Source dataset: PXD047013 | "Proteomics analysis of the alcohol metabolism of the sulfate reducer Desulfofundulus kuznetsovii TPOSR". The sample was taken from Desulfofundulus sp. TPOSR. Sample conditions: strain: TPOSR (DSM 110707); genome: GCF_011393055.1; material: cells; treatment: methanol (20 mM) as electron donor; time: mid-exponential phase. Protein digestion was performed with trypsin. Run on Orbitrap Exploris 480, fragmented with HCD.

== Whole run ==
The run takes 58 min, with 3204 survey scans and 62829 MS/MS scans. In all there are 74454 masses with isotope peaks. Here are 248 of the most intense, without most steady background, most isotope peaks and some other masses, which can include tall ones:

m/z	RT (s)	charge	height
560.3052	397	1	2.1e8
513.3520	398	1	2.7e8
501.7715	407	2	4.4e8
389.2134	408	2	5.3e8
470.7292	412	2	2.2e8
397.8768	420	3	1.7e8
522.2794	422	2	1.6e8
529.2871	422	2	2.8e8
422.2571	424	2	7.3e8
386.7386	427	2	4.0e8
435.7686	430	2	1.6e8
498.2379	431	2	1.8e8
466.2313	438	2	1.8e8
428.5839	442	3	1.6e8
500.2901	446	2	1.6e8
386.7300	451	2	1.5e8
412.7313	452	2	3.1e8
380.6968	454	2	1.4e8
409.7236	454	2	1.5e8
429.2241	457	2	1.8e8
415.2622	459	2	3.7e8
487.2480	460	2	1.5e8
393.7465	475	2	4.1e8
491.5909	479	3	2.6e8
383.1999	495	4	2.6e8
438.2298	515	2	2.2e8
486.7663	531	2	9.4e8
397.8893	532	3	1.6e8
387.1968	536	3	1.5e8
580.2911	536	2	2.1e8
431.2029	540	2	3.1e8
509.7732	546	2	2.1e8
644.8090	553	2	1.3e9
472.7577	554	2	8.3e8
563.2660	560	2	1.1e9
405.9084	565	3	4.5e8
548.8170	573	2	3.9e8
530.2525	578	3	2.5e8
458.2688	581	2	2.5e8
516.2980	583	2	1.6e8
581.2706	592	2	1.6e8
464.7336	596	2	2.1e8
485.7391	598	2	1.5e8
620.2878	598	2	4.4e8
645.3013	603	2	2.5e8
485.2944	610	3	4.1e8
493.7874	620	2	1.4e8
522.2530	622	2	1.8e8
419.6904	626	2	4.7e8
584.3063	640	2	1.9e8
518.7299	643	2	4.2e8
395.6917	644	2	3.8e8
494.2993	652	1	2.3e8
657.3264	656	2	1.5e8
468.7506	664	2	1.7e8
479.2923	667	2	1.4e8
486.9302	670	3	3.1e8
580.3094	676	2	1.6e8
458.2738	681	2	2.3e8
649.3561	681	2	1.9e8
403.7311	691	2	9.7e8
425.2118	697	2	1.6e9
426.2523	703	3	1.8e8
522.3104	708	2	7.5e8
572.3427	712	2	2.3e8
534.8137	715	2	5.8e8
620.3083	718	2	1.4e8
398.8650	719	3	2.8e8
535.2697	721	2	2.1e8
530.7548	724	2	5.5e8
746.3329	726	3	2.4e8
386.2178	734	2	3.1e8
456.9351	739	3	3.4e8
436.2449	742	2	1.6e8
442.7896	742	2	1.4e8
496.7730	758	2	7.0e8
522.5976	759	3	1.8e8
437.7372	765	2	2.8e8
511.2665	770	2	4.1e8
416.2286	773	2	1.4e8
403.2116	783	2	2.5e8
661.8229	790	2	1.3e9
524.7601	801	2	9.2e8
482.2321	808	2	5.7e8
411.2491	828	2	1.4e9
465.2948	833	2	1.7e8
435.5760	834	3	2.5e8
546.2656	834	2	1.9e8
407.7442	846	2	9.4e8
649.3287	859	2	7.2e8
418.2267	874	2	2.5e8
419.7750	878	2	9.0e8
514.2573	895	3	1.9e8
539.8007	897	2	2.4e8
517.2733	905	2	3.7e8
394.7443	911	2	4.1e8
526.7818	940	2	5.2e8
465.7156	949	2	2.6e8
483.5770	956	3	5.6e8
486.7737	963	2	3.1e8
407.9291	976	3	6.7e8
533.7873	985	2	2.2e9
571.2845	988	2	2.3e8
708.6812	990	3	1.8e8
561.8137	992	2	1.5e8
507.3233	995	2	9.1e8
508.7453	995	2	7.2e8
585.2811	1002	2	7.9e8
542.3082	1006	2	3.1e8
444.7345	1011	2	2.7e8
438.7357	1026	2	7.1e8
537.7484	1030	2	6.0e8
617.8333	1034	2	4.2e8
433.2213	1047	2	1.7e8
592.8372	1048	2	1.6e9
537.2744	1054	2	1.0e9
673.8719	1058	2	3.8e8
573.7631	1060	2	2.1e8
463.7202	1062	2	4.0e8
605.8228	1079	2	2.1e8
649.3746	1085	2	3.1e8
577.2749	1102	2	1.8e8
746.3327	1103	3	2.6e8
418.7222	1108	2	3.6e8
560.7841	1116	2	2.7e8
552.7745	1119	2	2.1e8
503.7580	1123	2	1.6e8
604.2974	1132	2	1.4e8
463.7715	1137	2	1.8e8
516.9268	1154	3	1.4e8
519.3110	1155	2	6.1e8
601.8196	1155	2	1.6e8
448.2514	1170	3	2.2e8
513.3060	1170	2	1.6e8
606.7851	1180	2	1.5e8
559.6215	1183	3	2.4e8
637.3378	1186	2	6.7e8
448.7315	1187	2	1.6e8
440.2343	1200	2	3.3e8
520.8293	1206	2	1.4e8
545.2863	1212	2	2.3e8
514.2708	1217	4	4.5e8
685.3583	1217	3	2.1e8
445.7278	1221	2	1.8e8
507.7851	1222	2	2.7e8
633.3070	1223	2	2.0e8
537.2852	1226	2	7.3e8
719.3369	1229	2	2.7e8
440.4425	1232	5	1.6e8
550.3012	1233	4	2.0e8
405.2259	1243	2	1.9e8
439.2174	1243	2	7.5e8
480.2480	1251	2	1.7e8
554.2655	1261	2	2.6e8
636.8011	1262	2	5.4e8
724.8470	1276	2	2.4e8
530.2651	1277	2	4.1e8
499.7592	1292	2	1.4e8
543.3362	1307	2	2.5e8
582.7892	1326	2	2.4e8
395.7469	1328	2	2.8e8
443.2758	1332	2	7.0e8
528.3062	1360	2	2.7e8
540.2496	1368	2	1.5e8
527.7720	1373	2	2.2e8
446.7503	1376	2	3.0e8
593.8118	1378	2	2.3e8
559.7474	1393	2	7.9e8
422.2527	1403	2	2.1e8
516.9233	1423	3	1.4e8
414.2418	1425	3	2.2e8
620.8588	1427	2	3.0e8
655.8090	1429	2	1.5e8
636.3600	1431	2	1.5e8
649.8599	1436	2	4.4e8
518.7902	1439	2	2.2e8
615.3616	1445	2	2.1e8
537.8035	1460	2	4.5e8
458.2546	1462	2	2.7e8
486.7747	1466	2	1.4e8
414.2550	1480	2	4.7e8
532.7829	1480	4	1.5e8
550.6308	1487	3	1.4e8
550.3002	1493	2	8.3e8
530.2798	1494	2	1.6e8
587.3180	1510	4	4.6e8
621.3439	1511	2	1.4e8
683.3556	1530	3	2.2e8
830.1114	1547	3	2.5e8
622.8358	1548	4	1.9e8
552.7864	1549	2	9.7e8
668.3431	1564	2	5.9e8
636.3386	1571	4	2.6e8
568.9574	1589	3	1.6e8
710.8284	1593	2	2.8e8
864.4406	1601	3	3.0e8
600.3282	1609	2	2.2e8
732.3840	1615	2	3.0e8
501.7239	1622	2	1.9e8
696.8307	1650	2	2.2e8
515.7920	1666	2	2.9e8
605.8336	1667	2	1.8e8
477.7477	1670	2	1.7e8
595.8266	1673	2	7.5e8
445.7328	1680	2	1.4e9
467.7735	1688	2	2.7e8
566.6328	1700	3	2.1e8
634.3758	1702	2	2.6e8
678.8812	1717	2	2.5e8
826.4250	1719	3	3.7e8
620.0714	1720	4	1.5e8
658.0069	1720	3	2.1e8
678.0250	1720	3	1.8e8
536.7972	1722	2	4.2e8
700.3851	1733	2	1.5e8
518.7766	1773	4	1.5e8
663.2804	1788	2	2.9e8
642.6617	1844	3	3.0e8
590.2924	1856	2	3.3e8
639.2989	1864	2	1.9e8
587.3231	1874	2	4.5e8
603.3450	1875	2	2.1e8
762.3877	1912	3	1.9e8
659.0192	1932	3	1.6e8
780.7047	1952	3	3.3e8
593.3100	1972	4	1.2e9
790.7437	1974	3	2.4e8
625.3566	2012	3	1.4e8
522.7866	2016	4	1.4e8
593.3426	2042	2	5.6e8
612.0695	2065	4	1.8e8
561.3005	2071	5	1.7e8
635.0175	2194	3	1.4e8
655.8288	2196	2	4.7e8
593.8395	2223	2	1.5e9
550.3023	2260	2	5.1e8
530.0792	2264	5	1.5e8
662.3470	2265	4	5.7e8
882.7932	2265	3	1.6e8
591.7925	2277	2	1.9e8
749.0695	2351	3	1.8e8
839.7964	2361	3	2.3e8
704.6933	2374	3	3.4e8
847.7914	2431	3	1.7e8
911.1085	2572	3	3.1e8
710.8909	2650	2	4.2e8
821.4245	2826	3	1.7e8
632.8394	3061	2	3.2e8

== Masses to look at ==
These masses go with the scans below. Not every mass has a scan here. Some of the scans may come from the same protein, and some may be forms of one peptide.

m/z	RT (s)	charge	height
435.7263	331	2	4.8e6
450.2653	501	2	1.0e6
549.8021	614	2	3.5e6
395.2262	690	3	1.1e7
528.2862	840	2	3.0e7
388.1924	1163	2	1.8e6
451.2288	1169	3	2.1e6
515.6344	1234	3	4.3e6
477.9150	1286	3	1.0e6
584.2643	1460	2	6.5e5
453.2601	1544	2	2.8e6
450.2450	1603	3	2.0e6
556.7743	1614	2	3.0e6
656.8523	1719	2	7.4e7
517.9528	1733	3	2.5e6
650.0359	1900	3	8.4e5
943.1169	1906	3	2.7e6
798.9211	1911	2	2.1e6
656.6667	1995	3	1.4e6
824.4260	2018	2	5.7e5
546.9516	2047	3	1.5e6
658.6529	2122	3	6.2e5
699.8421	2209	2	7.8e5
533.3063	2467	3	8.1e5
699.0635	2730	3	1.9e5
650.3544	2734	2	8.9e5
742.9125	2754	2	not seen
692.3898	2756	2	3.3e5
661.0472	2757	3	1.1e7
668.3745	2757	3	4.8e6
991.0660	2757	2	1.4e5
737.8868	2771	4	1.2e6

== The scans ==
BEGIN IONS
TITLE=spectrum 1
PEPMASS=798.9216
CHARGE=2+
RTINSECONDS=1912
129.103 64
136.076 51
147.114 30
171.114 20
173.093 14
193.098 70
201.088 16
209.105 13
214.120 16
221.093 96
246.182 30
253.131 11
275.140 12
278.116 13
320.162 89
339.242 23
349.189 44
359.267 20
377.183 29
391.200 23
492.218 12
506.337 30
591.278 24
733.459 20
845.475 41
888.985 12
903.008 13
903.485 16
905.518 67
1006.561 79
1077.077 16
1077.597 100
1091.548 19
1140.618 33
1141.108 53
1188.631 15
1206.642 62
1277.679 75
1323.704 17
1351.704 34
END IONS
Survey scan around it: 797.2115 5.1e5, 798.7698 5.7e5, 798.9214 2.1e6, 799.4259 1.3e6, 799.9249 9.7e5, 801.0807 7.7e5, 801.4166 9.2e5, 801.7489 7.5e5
Annotated peaks: y1 at 147.114; y2 at 246.182; y3 at 359.267; y4 at 506.337; y6 at 733.459; y8 at 905.518; y9 at 1006.561; y10 at 1077.597; y11 at 1206.642; y12 at 1277.679; b2 at 221.093; b3 at 320.162; b4 at 391.200; b6 at 591.278; y1-H2O at 129.103; y11-H2O at 1188.631; a2 at 193.098; internal VA at 171.114; internal AT at 173.093; internal AE at 201.088; Y immonium at 136.076
Rank 1: GYVAEATGDNIFIVK
P(correct): 0.99

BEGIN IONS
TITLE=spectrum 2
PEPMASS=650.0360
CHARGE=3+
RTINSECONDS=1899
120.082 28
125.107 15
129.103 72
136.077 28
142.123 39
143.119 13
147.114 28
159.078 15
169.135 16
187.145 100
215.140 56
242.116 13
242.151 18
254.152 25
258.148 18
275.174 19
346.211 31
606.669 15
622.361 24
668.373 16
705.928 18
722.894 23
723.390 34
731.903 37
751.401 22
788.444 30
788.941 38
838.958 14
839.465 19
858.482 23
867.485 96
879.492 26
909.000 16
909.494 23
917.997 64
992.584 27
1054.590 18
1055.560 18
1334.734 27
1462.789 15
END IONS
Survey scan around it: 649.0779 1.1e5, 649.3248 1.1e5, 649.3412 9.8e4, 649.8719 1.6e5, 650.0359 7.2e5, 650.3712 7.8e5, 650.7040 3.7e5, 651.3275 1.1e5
Annotated peaks: y1 at 147.114; y2 at 275.174; y3 at 346.211; y5 at 622.361; y6 at 751.401; y7 at 879.492; y8 at 992.584; y11 at 1334.734; y12 at 1462.789; y12²⁺ at 731.903; y13²⁺ at 788.444; y14²⁺ at 838.958; y15²⁺ at 867.485; y16²⁺ at 917.997; b2 at 215.140; y1-H2O at 129.103; y2-NH3 at 258.148; y12-H2O²⁺ at 722.894; y12-NH3²⁺ at 723.390; y15-H2O²⁺ at 858.482; y16-H2O²⁺ at 909.000; y16-NH3²⁺ at 909.494; b3-H2O at 254.152; a2 at 187.145; internal TG at 159.078; internal IQ at 242.151; Y immonium at 136.077; y13²⁺ M+1 at 788.941; y14²⁺ M+1 at 839.465
Rank 1: LTGTIQNDILKEYIAQK
P(correct): 0.99

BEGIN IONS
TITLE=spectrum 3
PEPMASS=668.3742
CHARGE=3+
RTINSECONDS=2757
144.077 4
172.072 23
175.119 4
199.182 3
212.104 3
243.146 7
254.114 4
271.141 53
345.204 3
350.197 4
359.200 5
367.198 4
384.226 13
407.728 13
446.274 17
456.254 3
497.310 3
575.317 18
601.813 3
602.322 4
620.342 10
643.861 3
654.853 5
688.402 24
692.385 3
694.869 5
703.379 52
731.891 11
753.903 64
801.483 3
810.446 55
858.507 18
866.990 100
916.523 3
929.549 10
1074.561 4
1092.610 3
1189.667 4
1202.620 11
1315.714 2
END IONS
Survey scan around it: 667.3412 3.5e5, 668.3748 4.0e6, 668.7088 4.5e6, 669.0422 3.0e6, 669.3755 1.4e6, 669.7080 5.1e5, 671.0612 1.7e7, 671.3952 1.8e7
Annotated peaks: -
Rank 1: not identified

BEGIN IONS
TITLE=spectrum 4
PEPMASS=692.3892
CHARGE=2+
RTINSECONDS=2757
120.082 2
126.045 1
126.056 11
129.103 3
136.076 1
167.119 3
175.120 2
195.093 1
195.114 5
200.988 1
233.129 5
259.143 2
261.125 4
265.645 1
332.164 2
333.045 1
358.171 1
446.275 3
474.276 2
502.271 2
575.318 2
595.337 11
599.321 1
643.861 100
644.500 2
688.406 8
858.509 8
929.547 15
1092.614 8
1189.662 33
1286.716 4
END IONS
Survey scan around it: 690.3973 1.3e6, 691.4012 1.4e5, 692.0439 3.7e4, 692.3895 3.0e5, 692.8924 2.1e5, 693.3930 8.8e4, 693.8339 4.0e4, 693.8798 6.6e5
Annotated peaks: y1 at 175.120; y4 at 446.275; y5 at 575.318; y6 at 688.406; y8 at 858.509; y9 at 929.547; y10 at 1092.614; y11 at 1189.662; y11²⁺ at 595.337; y12 at 1286.716; y12²⁺ at 643.861; b2 at 195.114; y2-NH3 at 259.143; a2 at 167.119; internal PY-CO at 233.129; internal PY at 261.125; internal PYA at 332.164; internal PYAGI at 502.271; internal PPYAGI at 599.321; Y immonium at 136.076
Rank 1: PPPYAGILEGITR
P(correct): 0.99

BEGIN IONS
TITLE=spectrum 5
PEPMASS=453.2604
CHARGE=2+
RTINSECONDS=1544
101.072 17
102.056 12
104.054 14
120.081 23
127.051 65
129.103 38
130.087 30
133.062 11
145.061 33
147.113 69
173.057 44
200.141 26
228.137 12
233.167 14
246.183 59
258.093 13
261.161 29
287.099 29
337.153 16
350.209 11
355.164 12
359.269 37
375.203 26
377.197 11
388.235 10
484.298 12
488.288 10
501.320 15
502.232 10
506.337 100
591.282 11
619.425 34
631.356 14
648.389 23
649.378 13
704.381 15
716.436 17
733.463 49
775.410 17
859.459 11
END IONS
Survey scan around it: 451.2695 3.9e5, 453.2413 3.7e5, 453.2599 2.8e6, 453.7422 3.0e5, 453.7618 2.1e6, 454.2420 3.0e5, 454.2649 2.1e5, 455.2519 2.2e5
Relative to scan 1, this peptide measures about 691.32 Da lighter. The peaks in common include scan 1's y1, y2, y3, y4 and y6.
Annotated peaks: y1 at 147.113; y2 at 246.183; y3 at 359.269; y4 at 506.337; y5 at 619.425; y6 at 733.463; b2 at 173.057; b3 at 287.099; y1-H2O at 129.103; y1-NH3 at 130.087; y6-NH3 at 716.436; a2 at 145.061; internal NI-CO at 200.141; internal NI at 228.137; internal IF-CO at 233.167; internal IF at 261.161; internal NIF at 375.203; internal NIFI at 488.288; F immonium at 120.081
Rank 1: GDNIFIVK
P(correct): 0.99

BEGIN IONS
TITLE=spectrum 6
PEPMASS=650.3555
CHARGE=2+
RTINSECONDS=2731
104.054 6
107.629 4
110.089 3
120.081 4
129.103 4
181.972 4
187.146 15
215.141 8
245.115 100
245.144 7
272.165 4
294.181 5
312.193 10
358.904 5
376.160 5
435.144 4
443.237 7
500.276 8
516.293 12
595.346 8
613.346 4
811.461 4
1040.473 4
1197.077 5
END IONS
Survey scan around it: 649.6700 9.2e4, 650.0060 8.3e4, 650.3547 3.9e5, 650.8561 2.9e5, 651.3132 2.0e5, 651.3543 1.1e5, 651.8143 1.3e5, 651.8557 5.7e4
Annotated peaks: y2 at 245.115; y3 at 376.160; b2 at 215.141; b3 at 272.165; b5 at 500.276; b6 at 613.346; b6-H2O at 595.346; a2 at 187.146; internal PIT-H2O at 294.181; internal PIT at 312.193; internal PITM at 443.237; M immonium at 104.054
Rank 1: TIGLDIPITMPE
P(correct): 0.90

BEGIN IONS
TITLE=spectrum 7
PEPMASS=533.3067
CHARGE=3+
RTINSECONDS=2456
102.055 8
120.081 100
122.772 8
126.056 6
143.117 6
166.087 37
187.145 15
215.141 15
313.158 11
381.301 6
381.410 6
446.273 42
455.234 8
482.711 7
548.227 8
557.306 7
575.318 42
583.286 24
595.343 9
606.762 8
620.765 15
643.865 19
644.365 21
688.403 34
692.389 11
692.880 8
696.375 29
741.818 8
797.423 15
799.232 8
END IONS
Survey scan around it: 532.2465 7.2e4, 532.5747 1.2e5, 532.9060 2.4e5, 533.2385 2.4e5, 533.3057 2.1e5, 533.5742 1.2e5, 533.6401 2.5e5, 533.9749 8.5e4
Against scan 4, the neutral mass is about 214.13 Da heavier. Shared peaks include that scan's y4, y5, y6, y11²⁺ and y12²⁺.
Annotated peaks: y4 at 446.273; y5 at 575.318; y6 at 688.403; y11²⁺ at 595.343; y12²⁺ at 643.865; y13²⁺ at 692.389; b2 at 215.141; b8 at 797.423; y5-H2O at 557.306; a2 at 187.145; internal PPPY at 455.234; internal PPPYAG at 583.286; E immonium at 102.055; y12²⁺ M+1 at 644.365
Rank 1: ITPPPYAGILEGITR
P(correct): 0.99

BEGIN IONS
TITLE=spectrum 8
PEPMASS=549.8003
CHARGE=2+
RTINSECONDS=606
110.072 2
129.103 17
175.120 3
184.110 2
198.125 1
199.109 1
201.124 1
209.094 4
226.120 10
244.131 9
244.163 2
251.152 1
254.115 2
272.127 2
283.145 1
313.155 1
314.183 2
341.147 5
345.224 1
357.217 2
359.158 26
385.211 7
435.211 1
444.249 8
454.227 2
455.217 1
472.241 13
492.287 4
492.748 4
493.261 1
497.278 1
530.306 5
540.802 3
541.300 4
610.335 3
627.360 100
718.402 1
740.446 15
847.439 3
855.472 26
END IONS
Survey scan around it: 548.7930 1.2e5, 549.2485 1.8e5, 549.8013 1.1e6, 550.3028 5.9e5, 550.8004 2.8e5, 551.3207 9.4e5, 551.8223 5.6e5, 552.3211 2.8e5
Annotated peaks: y1 at 175.120; y3 at 345.224; y5 at 530.306; y6 at 627.360; y6²⁺ at 314.183; y7 at 740.446; y8 at 855.472; y9²⁺ at 492.287; b2 at 244.131; b3 at 359.158; b4 at 472.241; y6-NH3 at 610.335; b2-H2O at 226.120; b3-H2O at 341.147; b4-H2O at 454.227; b4-NH3 at 455.217; a4 at 444.249; p-H2O²⁺ at 540.802; internal KDI at 357.217
Rank 1: DKDIPGQVAR
P(correct): 0.99

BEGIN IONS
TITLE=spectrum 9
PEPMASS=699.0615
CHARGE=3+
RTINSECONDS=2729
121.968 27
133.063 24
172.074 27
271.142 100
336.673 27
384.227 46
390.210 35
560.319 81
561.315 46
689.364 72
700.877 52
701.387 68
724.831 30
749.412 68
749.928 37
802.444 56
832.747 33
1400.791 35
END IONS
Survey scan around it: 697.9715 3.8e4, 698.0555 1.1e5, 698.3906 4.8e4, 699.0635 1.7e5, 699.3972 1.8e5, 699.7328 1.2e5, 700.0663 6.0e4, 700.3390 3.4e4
Annotated peaks: y1 at 133.063; y3 at 390.210; y5 at 560.319; y6 at 689.364; y7 at 802.444; y13 at 1400.791; y13²⁺ at 700.877; y14²⁺ at 749.412; b2 at 172.074; b3 at 271.142; b4 at 384.227; y6-NH3²⁺ at 336.673
Rank 1: NGVLITPPPYAGILEGITRN
P(correct): 0.99

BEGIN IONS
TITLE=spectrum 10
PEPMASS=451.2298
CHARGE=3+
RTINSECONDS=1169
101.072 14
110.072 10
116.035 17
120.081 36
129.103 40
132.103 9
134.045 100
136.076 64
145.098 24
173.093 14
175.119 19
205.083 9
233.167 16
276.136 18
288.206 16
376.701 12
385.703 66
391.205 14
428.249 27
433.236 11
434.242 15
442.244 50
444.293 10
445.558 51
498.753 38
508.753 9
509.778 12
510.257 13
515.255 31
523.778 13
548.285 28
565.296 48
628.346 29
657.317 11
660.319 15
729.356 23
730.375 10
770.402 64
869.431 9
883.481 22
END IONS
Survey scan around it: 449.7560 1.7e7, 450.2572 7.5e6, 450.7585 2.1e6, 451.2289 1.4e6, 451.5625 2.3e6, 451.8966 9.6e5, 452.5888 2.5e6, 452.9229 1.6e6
Annotated peaks: y1 at 134.045; y2 at 205.083; b6 at 770.402; b6²⁺ at 385.703; b7 at 883.481; b7²⁺ at 442.244; b8²⁺ at 523.778; y1-H2O at 116.035; b6-H2O²⁺ at 376.701; b7-H2O²⁺ at 433.236; b9-H2O²⁺ at 565.296; a2 at 233.167; p-NH3³⁺ at 445.558; internal TA-CO at 145.098; internal TA at 173.093; H immonium at 110.072; F immonium at 120.081; Y immonium at 136.076
Rank 1: LFTRHDIYTAD
P(correct): 0.98

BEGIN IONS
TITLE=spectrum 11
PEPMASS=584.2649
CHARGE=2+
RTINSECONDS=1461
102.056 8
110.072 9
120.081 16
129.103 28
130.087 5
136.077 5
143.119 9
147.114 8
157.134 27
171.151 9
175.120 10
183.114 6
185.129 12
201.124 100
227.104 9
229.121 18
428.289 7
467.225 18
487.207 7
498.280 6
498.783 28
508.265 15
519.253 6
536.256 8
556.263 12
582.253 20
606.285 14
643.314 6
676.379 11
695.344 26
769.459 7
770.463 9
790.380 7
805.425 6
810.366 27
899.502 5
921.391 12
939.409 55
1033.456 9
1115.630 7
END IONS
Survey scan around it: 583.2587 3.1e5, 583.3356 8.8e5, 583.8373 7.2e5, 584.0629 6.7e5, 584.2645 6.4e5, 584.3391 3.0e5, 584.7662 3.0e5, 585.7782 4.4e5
Annotated peaks: y1 at 175.120; y3 at 467.225; y4 at 582.253; y5 at 695.344; y6 at 810.366; y7 at 939.409; b2 at 229.121; y7-H2O at 921.391; a2 at 201.124; E immonium at 102.056; Y immonium at 136.077
Rank 1: DIEDLDYER
P(correct): 0.99

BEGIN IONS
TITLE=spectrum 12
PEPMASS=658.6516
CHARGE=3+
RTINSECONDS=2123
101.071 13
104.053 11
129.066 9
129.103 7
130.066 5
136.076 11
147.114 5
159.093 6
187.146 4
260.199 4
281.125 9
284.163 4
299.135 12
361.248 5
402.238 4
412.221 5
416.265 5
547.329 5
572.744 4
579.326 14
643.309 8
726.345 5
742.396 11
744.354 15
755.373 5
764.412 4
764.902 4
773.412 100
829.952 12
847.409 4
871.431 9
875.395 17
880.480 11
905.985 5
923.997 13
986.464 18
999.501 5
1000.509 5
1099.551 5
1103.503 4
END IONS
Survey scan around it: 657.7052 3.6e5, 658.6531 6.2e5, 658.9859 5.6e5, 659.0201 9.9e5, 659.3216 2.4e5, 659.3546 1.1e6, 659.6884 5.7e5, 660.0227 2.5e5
Annotated peaks: y3 at 416.265; y4 at 579.326; y5 at 742.396; y6 at 871.431; y7 at 986.464; y8 at 1099.551; b5 at 643.309; b6 at 744.354; b7 at 875.395; b9 at 1103.503; b6-H2O at 726.345; Q immonium at 101.071; M immonium at 104.053; Y immonium at 136.076
Rank 1: REELDTMLDEYYQIR
P(correct): 0.99

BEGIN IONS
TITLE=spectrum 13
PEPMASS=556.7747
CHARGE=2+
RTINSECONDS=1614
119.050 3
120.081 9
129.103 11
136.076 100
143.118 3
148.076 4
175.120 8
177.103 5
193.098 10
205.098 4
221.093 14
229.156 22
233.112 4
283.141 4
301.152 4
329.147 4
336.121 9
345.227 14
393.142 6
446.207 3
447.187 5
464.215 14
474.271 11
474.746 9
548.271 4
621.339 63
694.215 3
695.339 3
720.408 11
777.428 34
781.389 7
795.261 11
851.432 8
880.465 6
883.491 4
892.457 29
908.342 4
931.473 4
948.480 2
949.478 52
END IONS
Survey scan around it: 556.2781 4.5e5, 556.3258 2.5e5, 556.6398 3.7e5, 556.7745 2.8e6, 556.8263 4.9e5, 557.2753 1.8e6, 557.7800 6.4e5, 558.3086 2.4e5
Annotated peaks: y1 at 175.120; y3 at 345.227; y4 at 474.271; y5 at 621.339; y6 at 720.408; y7 at 777.428; y8 at 892.457; y9 at 949.478; b2 at 221.093; b3 at 336.121; b4 at 393.142; y9-H2O at 931.473; a2 at 193.098; internal GDGV at 329.147; F immonium at 120.081; Y immonium at 136.076
Rank 1: YGDGVFEGIR
P(correct): 0.99

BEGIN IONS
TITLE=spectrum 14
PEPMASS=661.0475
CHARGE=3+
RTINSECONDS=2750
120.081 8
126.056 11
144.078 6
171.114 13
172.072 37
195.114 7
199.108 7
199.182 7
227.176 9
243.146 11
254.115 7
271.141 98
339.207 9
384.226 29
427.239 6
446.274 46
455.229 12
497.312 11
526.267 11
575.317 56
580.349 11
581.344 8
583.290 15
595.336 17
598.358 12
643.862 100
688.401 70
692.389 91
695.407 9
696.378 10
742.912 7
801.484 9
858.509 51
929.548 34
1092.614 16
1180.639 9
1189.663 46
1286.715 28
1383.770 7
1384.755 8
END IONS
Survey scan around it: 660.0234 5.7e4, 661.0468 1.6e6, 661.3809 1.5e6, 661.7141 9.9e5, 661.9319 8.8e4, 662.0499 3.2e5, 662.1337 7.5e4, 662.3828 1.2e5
Compared with scan 9, this peptide measures about 114.04 Da lighter. The peaks in common include scan 9's b2, b3 and b4. Shifted by that mass, divided by the ion's charge: that scan's y5 to 446.274 (y4 here), y6 to 575.317 (y5 here), y7 to 688.401 (y6 here), y13²⁺ to 643.862 (y12²⁺ here), y14²⁺ to 692.389 (y13²⁺ here).
Annotated peaks: y4 at 446.274; y5 at 575.317; y6 at 688.401; y7 at 801.484; y8 at 858.509; y9 at 929.548; y10 at 1092.614; y11 at 1189.663; y11²⁺ at 595.336; y12 at 1286.715; y12²⁺ at 643.862; y13 at 1383.770; y13²⁺ at 692.389; y14²⁺ at 742.912; b2 at 172.072; b3 at 271.141; b4 at 384.226; b5 at 497.312; b6 at 598.358; b7 at 695.407; b12 at 1180.639; b3-NH3 at 254.115; b6-H2O at 580.349; a2 at 144.078; a3 at 243.146; internal GI at 171.114; internal PP at 195.114; internal TP at 199.108; internal LI-CO at 199.182; internal LI at 227.176; internal PPPY at 455.229; internal PPPYA at 526.267; internal PPPYAG at 583.290
Rank 1: NGVLITPPPYAGILEGITR
P(correct): 0.99

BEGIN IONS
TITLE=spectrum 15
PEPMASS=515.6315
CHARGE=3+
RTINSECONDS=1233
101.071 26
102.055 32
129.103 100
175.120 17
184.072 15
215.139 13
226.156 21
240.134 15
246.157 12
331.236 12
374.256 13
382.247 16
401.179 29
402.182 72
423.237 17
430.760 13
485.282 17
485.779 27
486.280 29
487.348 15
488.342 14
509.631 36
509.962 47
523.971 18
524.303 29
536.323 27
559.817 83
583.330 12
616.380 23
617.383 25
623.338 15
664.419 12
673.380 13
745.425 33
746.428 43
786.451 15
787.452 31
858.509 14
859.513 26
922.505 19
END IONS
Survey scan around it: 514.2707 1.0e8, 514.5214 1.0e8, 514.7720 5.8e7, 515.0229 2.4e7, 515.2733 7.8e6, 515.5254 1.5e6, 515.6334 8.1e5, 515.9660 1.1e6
Annotated peaks: y1 at 175.120; y3 at 423.237; y4 at 536.323; y5 at 664.419; y7 at 922.505; y9²⁺ at 559.817; b2-NH3 at 240.134; a1 at 101.071; p-H2O³⁺ at 509.631; p-NH3³⁺ at 509.962; E immonium at 102.055
Rank 1: QKGIPVEEKLFTR
P(correct): 0.90

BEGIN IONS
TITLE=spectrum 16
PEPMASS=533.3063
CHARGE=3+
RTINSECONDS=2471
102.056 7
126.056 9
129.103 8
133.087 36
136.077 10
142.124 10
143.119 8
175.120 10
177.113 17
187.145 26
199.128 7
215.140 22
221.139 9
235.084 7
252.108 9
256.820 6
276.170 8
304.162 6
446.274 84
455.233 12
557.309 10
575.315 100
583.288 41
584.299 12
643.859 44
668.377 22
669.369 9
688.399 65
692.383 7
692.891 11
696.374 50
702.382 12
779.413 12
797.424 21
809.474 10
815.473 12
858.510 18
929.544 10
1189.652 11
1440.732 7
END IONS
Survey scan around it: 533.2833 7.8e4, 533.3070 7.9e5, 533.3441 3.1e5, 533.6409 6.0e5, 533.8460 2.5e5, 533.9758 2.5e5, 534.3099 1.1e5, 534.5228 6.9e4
The same precursor as scan 7 and at about the same time. The peaks in common include that scan's b2, b8, y4, y5, y6, y12²⁺ and y13²⁺.
Annotated peaks: y1 at 175.120; y2 at 276.170; y4 at 446.274; y5 at 575.315; y6 at 688.399; y8 at 858.510; y9 at 929.544; y11 at 1189.652; y12²⁺ at 643.859; y13²⁺ at 692.383; b2 at 215.140; b6 at 669.369; b8 at 797.424; y5-H2O at 557.309; b8-H2O at 779.413; a2 at 187.145; internal PPPY at 455.233; internal PPPYAG at 583.288; E immonium at 102.056; Y immonium at 136.077
Rank 1: ITPPPYAGILEGITR
P(correct): 0.99

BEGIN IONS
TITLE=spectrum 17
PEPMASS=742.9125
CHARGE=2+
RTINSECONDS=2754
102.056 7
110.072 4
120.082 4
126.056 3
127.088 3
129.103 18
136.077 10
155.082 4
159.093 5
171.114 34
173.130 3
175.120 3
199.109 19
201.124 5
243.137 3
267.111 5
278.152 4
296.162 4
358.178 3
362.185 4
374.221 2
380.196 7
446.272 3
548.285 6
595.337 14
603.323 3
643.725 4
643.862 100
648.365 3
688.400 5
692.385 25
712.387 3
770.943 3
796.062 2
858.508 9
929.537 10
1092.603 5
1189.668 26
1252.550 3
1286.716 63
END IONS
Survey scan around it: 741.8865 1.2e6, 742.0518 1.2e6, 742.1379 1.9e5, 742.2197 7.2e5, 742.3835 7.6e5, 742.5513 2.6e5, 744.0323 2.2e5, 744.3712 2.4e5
Against scan 4, the neutral mass is about 101.05 Da heavier. Shared peaks include that scan's y6, y8, y9, y10, y11, y11²⁺, y12 and y12²⁺. Moved by the same mass: that scan's b2 to 296.162 (b3 here).
Annotated peaks: y1 at 175.120; y4 at 446.272; y6 at 688.400; y8 at 858.508; y9 at 929.537; y10 at 1092.603; y11 at 1189.668; y11²⁺ at 595.337; y12 at 1286.716; y12²⁺ at 643.862; y13²⁺ at 692.385; b2 at 199.109; b3 at 296.162; b3-H2O at 278.152; a2 at 171.114; internal LE at 243.137; internal PPY at 358.178; E immonium at 102.056; Y immonium at 136.077
Rank 1: TPPPYAGILEGITR
P(correct): 0.99

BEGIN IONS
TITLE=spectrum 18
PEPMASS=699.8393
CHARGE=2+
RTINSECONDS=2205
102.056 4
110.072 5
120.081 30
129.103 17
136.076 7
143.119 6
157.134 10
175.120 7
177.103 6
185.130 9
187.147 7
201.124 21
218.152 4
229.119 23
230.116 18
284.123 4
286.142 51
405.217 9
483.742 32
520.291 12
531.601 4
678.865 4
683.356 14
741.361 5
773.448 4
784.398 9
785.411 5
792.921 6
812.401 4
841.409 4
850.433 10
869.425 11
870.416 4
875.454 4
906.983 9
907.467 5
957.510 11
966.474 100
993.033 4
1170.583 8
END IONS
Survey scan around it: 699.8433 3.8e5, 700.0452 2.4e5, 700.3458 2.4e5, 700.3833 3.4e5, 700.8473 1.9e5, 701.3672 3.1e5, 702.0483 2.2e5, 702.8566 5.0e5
Annotated peaks: y1 at 175.120; y4 at 520.291; y5 at 683.356; y6 at 812.401; y7 at 869.425; y8 at 966.474; y8²⁺ at 483.742; b2 at 229.119; b3 at 286.142; a2 at 201.124; E immonium at 102.056; F immonium at 120.081; Y immonium at 136.076
Rank 1: DLGFPGEYPFTR
P(correct): 0.99

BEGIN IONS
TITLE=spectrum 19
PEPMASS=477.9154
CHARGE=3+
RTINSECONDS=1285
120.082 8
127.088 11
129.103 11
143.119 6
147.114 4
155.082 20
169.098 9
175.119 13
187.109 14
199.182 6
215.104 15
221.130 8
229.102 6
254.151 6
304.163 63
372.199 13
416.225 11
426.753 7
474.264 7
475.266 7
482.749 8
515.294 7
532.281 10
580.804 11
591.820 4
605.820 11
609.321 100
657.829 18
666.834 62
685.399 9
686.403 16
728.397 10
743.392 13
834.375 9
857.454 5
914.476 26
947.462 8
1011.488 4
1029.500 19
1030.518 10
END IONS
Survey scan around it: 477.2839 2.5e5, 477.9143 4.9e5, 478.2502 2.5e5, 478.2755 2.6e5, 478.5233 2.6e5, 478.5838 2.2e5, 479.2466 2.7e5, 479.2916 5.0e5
Annotated peaks: y1 at 175.119; y2 at 304.163; y7²⁺ at 482.749; y8²⁺ at 532.281; y9²⁺ at 580.804; y10²⁺ at 609.321; y11²⁺ at 666.834; b2 at 215.104; b7 at 728.397; y6-NH3 at 834.375; y7-NH3 at 947.462; y11-H2O²⁺ at 657.829; a2 at 187.109; internal GP-CO at 127.088; internal GP at 155.082; internal GPV at 254.151; F immonium at 120.082
Rank 1: VDGPVIFREDER
P(correct): 0.99

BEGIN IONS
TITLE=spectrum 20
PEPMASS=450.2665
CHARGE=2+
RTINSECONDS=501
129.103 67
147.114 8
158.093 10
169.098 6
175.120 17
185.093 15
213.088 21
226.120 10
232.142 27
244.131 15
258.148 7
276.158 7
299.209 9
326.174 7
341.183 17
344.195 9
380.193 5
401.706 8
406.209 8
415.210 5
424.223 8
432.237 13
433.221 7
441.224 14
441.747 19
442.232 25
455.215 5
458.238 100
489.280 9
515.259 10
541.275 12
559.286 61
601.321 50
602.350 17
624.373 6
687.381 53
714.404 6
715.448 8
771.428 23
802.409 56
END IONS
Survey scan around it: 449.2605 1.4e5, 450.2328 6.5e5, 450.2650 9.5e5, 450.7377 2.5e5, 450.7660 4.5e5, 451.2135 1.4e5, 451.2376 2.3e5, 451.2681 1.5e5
Annotated peaks: y1 at 147.114; y2 at 276.158; y5 at 601.321; y6 at 714.404; y7 at 771.428; b3 at 299.209; b6 at 624.373; y1-H2O at 129.103; y2-H2O at 258.148; b2-NH3 at 169.098
Rank 1: KGIPVEEK
P(correct): 0.99

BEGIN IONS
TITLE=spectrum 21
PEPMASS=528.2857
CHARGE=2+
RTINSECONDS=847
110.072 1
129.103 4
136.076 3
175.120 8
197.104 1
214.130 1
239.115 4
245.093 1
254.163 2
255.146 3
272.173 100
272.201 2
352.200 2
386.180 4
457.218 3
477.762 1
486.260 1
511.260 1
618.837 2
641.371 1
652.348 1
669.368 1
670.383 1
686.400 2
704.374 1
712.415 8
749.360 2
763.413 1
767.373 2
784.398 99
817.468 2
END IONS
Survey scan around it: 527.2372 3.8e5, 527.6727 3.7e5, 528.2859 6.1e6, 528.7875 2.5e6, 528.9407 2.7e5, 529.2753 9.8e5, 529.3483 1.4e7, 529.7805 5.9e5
Annotated peaks: y1 at 175.120; y2 at 272.173; b2 at 214.130; b4 at 386.180; b7 at 669.368; b8 at 784.398; y2-H2O at 254.163; y2-NH3 at 255.146; b2-NH3 at 197.104; b7-NH3 at 652.348; b8-NH3 at 767.373; a7 at 641.371
Rank 1: GRGDLGLDPR
P(correct): 0.99

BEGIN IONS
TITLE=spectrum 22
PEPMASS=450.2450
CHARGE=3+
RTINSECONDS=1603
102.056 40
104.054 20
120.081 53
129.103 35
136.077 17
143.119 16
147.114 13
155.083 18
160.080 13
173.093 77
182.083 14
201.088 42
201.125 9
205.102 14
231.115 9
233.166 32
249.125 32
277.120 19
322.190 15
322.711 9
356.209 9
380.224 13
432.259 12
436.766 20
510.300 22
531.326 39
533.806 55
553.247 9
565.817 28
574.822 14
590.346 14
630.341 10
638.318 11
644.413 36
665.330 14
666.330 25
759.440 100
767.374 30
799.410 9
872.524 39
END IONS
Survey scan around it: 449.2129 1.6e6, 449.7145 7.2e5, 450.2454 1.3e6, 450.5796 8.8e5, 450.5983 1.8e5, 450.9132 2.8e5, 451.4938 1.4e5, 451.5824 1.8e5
Annotated peaks: y1 at 147.114; y3 at 432.259; y4 at 531.326; y5 at 644.413; y5²⁺ at 322.711; y6 at 759.440; y6²⁺ at 380.224; y7 at 872.524; y7²⁺ at 436.766; y8²⁺ at 510.300; y9²⁺ at 574.822; b2 at 201.088; y1-H2O at 129.103; y9-H2O²⁺ at 565.817; y10-H2O²⁺ at 630.341; a2 at 173.093; internal EF-CO at 249.125; internal EF at 277.120; E immonium at 102.056; F immonium at 120.081
Rank 1: AEEFIDIVREK
P(correct): 0.99

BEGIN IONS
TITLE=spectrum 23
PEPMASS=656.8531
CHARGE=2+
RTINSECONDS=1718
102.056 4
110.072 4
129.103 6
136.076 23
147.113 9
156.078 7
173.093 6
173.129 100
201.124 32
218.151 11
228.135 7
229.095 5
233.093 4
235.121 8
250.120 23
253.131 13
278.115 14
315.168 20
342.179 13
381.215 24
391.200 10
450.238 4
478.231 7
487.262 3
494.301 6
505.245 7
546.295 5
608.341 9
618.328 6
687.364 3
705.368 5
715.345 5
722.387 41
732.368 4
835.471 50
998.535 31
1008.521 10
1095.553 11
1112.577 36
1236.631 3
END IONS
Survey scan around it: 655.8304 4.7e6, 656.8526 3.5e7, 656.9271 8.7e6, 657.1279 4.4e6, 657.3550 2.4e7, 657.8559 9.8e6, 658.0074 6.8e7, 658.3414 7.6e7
Annotated peaks: y1 at 147.113; y2 at 218.151; y3 at 381.215; y4 at 494.301; y5 at 608.341; y6 at 722.387; y7 at 835.471; y8 at 998.535; y9 at 1112.577; b2 at 201.124; b3 at 315.168; b4 at 478.231; b9 at 1095.553; y1-H2O at 129.103; a2 at 173.129; a4 at 450.238; internal LN at 228.135; internal NN at 229.095; internal NY-CO at 250.120; internal NY at 278.115; internal LNN at 342.179; internal LNY at 391.200; internal NYLN at 505.245; Y immonium at 136.076
Rank 1: SLNYLNNIYAK
P(correct): 0.99

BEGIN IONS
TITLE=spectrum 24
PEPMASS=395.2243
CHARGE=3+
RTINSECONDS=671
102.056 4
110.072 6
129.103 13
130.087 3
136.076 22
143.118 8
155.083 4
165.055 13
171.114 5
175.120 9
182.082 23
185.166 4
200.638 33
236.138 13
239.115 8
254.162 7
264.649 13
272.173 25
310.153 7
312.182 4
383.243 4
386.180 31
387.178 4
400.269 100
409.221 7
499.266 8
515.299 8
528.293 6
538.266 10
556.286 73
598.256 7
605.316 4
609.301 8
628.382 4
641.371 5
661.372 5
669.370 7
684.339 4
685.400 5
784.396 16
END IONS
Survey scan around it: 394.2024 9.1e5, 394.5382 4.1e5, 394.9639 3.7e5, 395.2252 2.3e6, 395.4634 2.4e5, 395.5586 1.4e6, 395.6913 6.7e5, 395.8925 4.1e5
Against scan 21, the neutral mass is about 128.09 Da heavier. Recurring here: that scan's b4, b7 and b8. Shifted by that mass: scan 21's y2 to 400.269 (y3 here).
Annotated peaks: y3 at 400.269; y3²⁺ at 200.638; y4 at 515.299; y5 at 628.382; y6 at 685.400; b4 at 386.180; b5 at 499.266; b6 at 556.286; b7 at 669.370; b8 at 784.396; y1-H2O at 129.103; y1-NH3 at 130.087; y3-NH3 at 383.243; a6 at 528.293; a7 at 641.371; internal LG-CO at 143.118; internal LG at 171.114; internal PR at 254.162
Rank 1: GRGDLGLDPRK
P(correct): 0.99

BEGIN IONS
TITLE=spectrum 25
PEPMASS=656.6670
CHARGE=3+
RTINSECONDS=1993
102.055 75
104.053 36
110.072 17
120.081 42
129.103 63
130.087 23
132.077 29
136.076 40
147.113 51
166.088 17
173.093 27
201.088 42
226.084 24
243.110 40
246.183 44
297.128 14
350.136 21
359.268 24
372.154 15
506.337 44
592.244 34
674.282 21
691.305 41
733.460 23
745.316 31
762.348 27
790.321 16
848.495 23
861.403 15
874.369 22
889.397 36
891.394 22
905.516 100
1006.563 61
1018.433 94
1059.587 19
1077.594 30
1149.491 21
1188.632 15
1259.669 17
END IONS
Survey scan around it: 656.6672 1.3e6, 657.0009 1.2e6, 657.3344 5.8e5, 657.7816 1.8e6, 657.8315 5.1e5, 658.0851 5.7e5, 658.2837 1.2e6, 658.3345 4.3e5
Against scan 1, this peptide measures about 371.15 Da heavier. Recurring here: scan 1's y1, y2, y3, y4, y6, y8, y9 and y10. Shifted by that mass: that scan's b2 to 592.244 (b5 here), b3 to 691.305 (b6 here), b4 to 762.348 (b7 here).
Annotated peaks: y1 at 147.113; y2 at 246.183; y3 at 359.268; y4 at 506.337; y6 at 733.460; y7 at 848.495; y8 at 905.516; y9 at 1006.563; y10 at 1077.594; b2 at 243.110; b3 at 372.154; b5 at 592.244; b6 at 691.305; b7 at 762.348; b8 at 891.394; y1-H2O at 129.103; y1-NH3 at 130.087; y10-H2O at 1059.587; y11-H2O at 1188.632; y12-H2O at 1259.669; b2-NH3 at 226.084; b6-NH3 at 674.282; b7-NH3 at 745.316; b8-NH3 at 874.369; internal AT at 173.093; internal AE at 201.088; internal EGY at 350.136; E immonium at 102.055; F immonium at 120.081; Y immonium at 136.076
Rank 1: NQEGYVAEATGDNIFIVK
P(correct): 0.99

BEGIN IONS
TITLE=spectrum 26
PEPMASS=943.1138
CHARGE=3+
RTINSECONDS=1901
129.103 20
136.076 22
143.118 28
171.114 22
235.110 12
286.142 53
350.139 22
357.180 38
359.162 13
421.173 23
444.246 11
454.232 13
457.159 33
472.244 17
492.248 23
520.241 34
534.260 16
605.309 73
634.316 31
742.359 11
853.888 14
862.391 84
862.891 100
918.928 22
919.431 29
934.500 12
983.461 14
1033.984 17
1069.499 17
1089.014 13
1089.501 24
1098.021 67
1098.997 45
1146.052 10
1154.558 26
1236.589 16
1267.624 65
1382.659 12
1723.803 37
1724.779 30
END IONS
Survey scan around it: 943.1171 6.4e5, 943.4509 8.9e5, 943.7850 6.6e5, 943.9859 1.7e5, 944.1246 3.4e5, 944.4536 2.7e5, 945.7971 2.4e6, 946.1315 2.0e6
Annotated peaks: y5 at 605.309; y6 at 742.359; y11 at 1267.624; y11²⁺ at 634.316; y12 at 1382.659; y15 at 1723.803; y15²⁺ at 862.391; y16²⁺ at 918.928; y17²⁺ at 983.461; y18²⁺ at 1033.984; y19²⁺ at 1069.499; y20²⁺ at 1098.021; y21²⁺ at 1154.558; b2 at 171.114; b3 at 286.142; b4 at 357.180; b5 at 520.241; y15-NH3²⁺ at 853.888; y20-H2O²⁺ at 1089.014; y20-NH3²⁺ at 1089.501; y21-NH3²⁺ at 1146.052; a2 at 143.118; a5 at 492.248; internal AY at 235.110; internal DAY at 350.139; internal GATE at 359.162; internal PEDD at 457.159; Y immonium at 136.076; y15²⁺ M+1 at 862.891; y16²⁺ M+1 at 919.431
Rank 1: AVDAYIGATELPEDDPLNSNHPGEFR
P(correct): 0.99

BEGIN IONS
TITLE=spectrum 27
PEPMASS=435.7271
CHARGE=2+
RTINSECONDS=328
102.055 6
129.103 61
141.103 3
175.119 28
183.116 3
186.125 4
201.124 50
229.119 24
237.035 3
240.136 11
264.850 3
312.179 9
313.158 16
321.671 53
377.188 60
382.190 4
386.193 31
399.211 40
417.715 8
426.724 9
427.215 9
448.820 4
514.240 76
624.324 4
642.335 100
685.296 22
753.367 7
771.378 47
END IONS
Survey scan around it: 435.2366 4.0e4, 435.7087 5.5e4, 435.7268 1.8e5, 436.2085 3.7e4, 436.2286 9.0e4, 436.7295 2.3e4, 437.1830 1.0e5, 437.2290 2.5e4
Annotated peaks: y1 at 175.119; y2 at 312.179; y3 at 399.211; y4 at 514.240; y5 at 642.335; y5²⁺ at 321.671; y6 at 771.378; y6²⁺ at 386.193; b2 at 229.119; y3-NH3 at 382.190; y5-H2O at 624.324; y5-NH3²⁺ at 313.158; y6-H2O at 753.367; y6-H2O²⁺ at 377.188; a2 at 201.124; p-H2O²⁺ at 426.724; p-NH3²⁺ at 427.215; E immonium at 102.055
Rank 1: VEKDSHR
P(correct): 0.99

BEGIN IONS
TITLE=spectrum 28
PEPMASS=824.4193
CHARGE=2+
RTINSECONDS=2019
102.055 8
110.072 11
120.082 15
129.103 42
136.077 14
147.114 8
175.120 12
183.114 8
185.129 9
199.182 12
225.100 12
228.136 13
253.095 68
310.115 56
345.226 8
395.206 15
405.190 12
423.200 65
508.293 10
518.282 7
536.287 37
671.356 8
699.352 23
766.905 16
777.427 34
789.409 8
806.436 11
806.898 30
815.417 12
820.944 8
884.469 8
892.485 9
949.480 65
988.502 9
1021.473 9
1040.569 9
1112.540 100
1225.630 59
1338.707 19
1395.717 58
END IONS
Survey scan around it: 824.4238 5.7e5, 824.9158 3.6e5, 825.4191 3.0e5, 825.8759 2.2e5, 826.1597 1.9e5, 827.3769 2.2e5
Against scan 13, this peptide measures about 535.29 Da heavier. Shared peaks include that scan's y1, y3, y7 and y9.
Annotated peaks: y1 at 175.120; y3 at 345.226; y7 at 777.427; y9 at 949.480; y10 at 1112.540; y11 at 1225.630; y12 at 1338.707; y13 at 1395.717; y14²⁺ at 766.905; b2 at 253.095; b3 at 310.115; b4 at 423.200; b5 at 536.287; b6 at 699.352; b4-H2O at 405.190; b5-H2O at 518.282; a2 at 225.100; a4 at 395.206; a5 at 508.293; a6 at 671.356; p-H2O²⁺ at 815.417; E immonium at 102.055; H immonium at 110.072; F immonium at 120.082; Y immonium at 136.077
Rank 1: DHGLLYGDGVFEGIR
P(correct): 0.90

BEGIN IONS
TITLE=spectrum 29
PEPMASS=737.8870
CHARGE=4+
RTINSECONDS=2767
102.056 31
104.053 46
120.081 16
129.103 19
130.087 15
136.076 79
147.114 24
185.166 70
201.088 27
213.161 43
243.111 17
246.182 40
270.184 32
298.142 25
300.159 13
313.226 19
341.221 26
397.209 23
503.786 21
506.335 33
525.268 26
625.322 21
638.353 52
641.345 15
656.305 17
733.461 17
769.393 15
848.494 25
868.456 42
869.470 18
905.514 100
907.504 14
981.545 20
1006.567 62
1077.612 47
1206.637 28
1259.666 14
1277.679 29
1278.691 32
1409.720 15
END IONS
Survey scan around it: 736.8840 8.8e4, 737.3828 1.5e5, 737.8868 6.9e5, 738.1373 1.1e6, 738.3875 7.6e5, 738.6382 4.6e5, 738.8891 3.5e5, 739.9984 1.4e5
Relative to scan 25, the neutral mass is about 980.54 Da heavier. The peaks in common include that scan's y1, y2, y4, y6, y7, y8, y9 and y10.
Annotated peaks: y1 at 147.114; y2 at 246.182; y4 at 506.335; y6 at 733.461; y7 at 848.494; y8 at 905.514; y9 at 1006.567; y9²⁺ at 503.786; y10 at 1077.612; y11 at 1206.637; y12 at 1277.679; b2 at 213.161; b3 at 270.184; b4 at 341.221; b7 at 638.353; b9 at 868.456; b10 at 981.545; b14 at 1409.720; y1-H2O at 129.103; y1-NH3 at 130.087; y12-H2O at 1259.666; a2 at 185.166; a4 at 313.226; internal EA at 201.088; internal NQ at 243.111; internal APE at 298.142; internal EAV at 300.159; internal PEAV at 397.209; E immonium at 102.056; M immonium at 104.053; F immonium at 120.081; Y immonium at 136.076; y12 M+1 at 1278.691
Rank 1: LVGAPEAVMLNQEGYVAEATGDNIFIVK
P(correct): 0.98

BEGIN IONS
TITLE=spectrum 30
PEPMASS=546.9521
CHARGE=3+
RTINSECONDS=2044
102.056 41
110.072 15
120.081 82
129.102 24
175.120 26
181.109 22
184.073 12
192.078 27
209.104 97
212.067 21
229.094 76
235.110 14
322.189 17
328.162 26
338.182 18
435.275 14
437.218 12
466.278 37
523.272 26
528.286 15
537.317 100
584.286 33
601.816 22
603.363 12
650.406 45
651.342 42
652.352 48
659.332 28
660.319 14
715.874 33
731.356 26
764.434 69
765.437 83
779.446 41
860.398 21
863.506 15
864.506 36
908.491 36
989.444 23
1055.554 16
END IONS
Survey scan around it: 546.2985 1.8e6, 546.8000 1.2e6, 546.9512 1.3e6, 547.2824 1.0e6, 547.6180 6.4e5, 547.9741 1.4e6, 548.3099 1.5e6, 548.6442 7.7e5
Annotated peaks: y1 at 175.120; y2 at 338.182; y3 at 466.278; y4 at 537.317; y5 at 650.406; y6 at 779.446; y7 at 908.491; y8 at 1055.554; y8²⁺ at 528.286; y9²⁺ at 601.816; y10²⁺ at 659.332; y11²⁺ at 715.874; y12³⁺ at 523.272; b2 at 209.104; b3 at 322.189; b4 at 437.218; b5 at 584.286; b6 at 731.356; b7 at 860.398; b8 at 989.444; a2 at 181.109; E immonium at 102.056; H immonium at 110.072; F immonium at 120.081
Rank 1: AHIDFFEEIAKYR
P(correct): 0.99

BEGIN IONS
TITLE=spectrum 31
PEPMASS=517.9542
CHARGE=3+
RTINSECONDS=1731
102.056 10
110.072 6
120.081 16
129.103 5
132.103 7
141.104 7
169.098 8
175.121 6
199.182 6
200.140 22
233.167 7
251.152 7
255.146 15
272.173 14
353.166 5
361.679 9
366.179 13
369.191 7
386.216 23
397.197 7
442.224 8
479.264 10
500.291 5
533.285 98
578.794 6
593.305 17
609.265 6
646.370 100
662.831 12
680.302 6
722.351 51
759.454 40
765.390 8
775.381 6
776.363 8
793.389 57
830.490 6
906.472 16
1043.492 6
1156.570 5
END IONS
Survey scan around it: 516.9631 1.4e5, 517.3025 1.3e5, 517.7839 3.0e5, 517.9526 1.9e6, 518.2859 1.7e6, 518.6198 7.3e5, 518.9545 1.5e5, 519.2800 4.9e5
Annotated peaks: y1 at 175.121; y2 at 272.173; y3 at 386.216; y4 at 533.285; y5 at 646.370; y6 at 759.454; y7 at 830.490; b2 at 251.152; b3 at 366.179; b4 at 479.264; b5 at 593.305; b6 at 722.351; b6²⁺ at 361.679; b7 at 793.389; b7²⁺ at 397.197; b8 at 906.472; y2-NH3 at 255.146; y3-NH3 at 369.191; b6-NH3²⁺ at 353.166; b7-H2O at 775.381; b7-NH3 at 776.363; a7 at 765.390; E immonium at 102.056; H immonium at 110.072; F immonium at 120.081
Rank 1: IHDINEAILFNPR
P(correct): 0.90

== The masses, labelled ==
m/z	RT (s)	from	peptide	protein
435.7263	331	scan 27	VEKDSHR	raiA
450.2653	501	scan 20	KGIPVEEK	ilvE
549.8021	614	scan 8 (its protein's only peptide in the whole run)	DKDIPGQVAR	Tetrahydromethanopterin S-methyltransferase subunit H (A0A6N7IV54) (rests on one peptide)
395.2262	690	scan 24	GRGDLGLDPRK	ilvE
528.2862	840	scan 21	GRGDLGLDPR	ilvE
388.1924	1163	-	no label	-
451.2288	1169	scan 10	LFTRHDIYTAD	ilvE
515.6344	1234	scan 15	QKGIPVEEKLFTR	ilvE
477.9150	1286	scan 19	VDGPVIFREDER	ilvE
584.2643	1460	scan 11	DIEDLDYER	Methylmalonyl-CoA mutase, N-terminal domain (A0A1M6CJN3)
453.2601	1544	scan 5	GDNIFIVK	ilvE
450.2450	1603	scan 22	AEEFIDIVREK	Uncharacterized conserved protein, DUF39 family (A0A1M6K6F4)
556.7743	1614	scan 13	YGDGVFEGIR	ilvE
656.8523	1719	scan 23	SLNYLNNIYAK	ilvE
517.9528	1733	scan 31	IHDINEAILFNPR	Uncharacterized conserved protein, DUF39 family (A0A1M6K6F4)
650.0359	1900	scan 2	LTGTIQNDILKEYIAQK	Methylmalonyl-CoA mutase, N-terminal domain (A0A1M6CJN3)
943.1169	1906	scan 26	AVDAYIGATELPEDDPLNSNHPGEFR	Uncharacterized conserved protein, DUF39 family (A0A1M6K6F4)
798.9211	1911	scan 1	GYVAEATGDNIFIVK	ilvE
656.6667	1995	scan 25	NQEGYVAEATGDNIFIVK	ilvE
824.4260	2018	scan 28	DHGLLYGDGVFEGIR	ilvE
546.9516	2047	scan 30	AHIDFFEEIAKYR	Methylmalonyl-CoA mutase, N-terminal domain (A0A1M6CJN3)
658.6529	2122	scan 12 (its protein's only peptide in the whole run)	REELDTMLDEYYQIR	Aldehyde ferredoxin oxidoreductase (A0A6N7ILA7) (rests on one peptide)
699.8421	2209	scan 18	DLGFPGEYPFTR	Methylmalonyl-CoA mutase, N-terminal domain (A0A1M6CJN3)
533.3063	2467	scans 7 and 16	ITPPPYAGILEGITR	ilvE
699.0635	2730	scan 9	NGVLITPPPYAGILEGITRN	ilvE
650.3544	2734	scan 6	TIGLDIPITMPE	ilvE
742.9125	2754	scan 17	TPPPYAGILEGITR	ilvE
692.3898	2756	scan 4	PPPYAGILEGITR	ilvE
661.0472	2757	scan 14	NGVLITPPPYAGILEGITR	ilvE
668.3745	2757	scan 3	no label	-
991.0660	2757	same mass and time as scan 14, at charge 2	NGVLITPPPYAGILEGITR	ilvE
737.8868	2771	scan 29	LVGAPEAVMLNQEGYVAEATGDNIFIVK	ilvE

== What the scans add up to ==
- Scans 1, 4, 5, 6, 7, 9, 10, 13, 14, 15, 16, 17, 19, 20, 21, 23, 24, 25, 28 and 29: 19 peptides of Branched-chain-amino-acid aminotransferase (ilvE, A0A1M6E5K7, Desulfofundulus thermosubterraneus). These scans cover residues 23-37, 59-70, 96-106, 152-162, 167-214, 222-241 and 285-296 of its 302 residues.
- Scans 2, 11, 18 and 30: 4 peptides of Methylmalonyl-CoA mutase, N-terminal domain (SAMN02745219_00704, A0A1M6CJN3, Desulfofundulus thermosubterraneus). These scans cover residues 45-65, 185-201 and 283-295 of its 553 residues.
- Scans 22, 26 and 31: 3 peptides of Uncharacterized conserved protein, DUF39 family (SAMN02745219_02792, A0A1M6K6F4, Desulfofundulus thermosubterraneus). These scans cover residues 23-33, 87-112 and 151-163 of its 397 residues.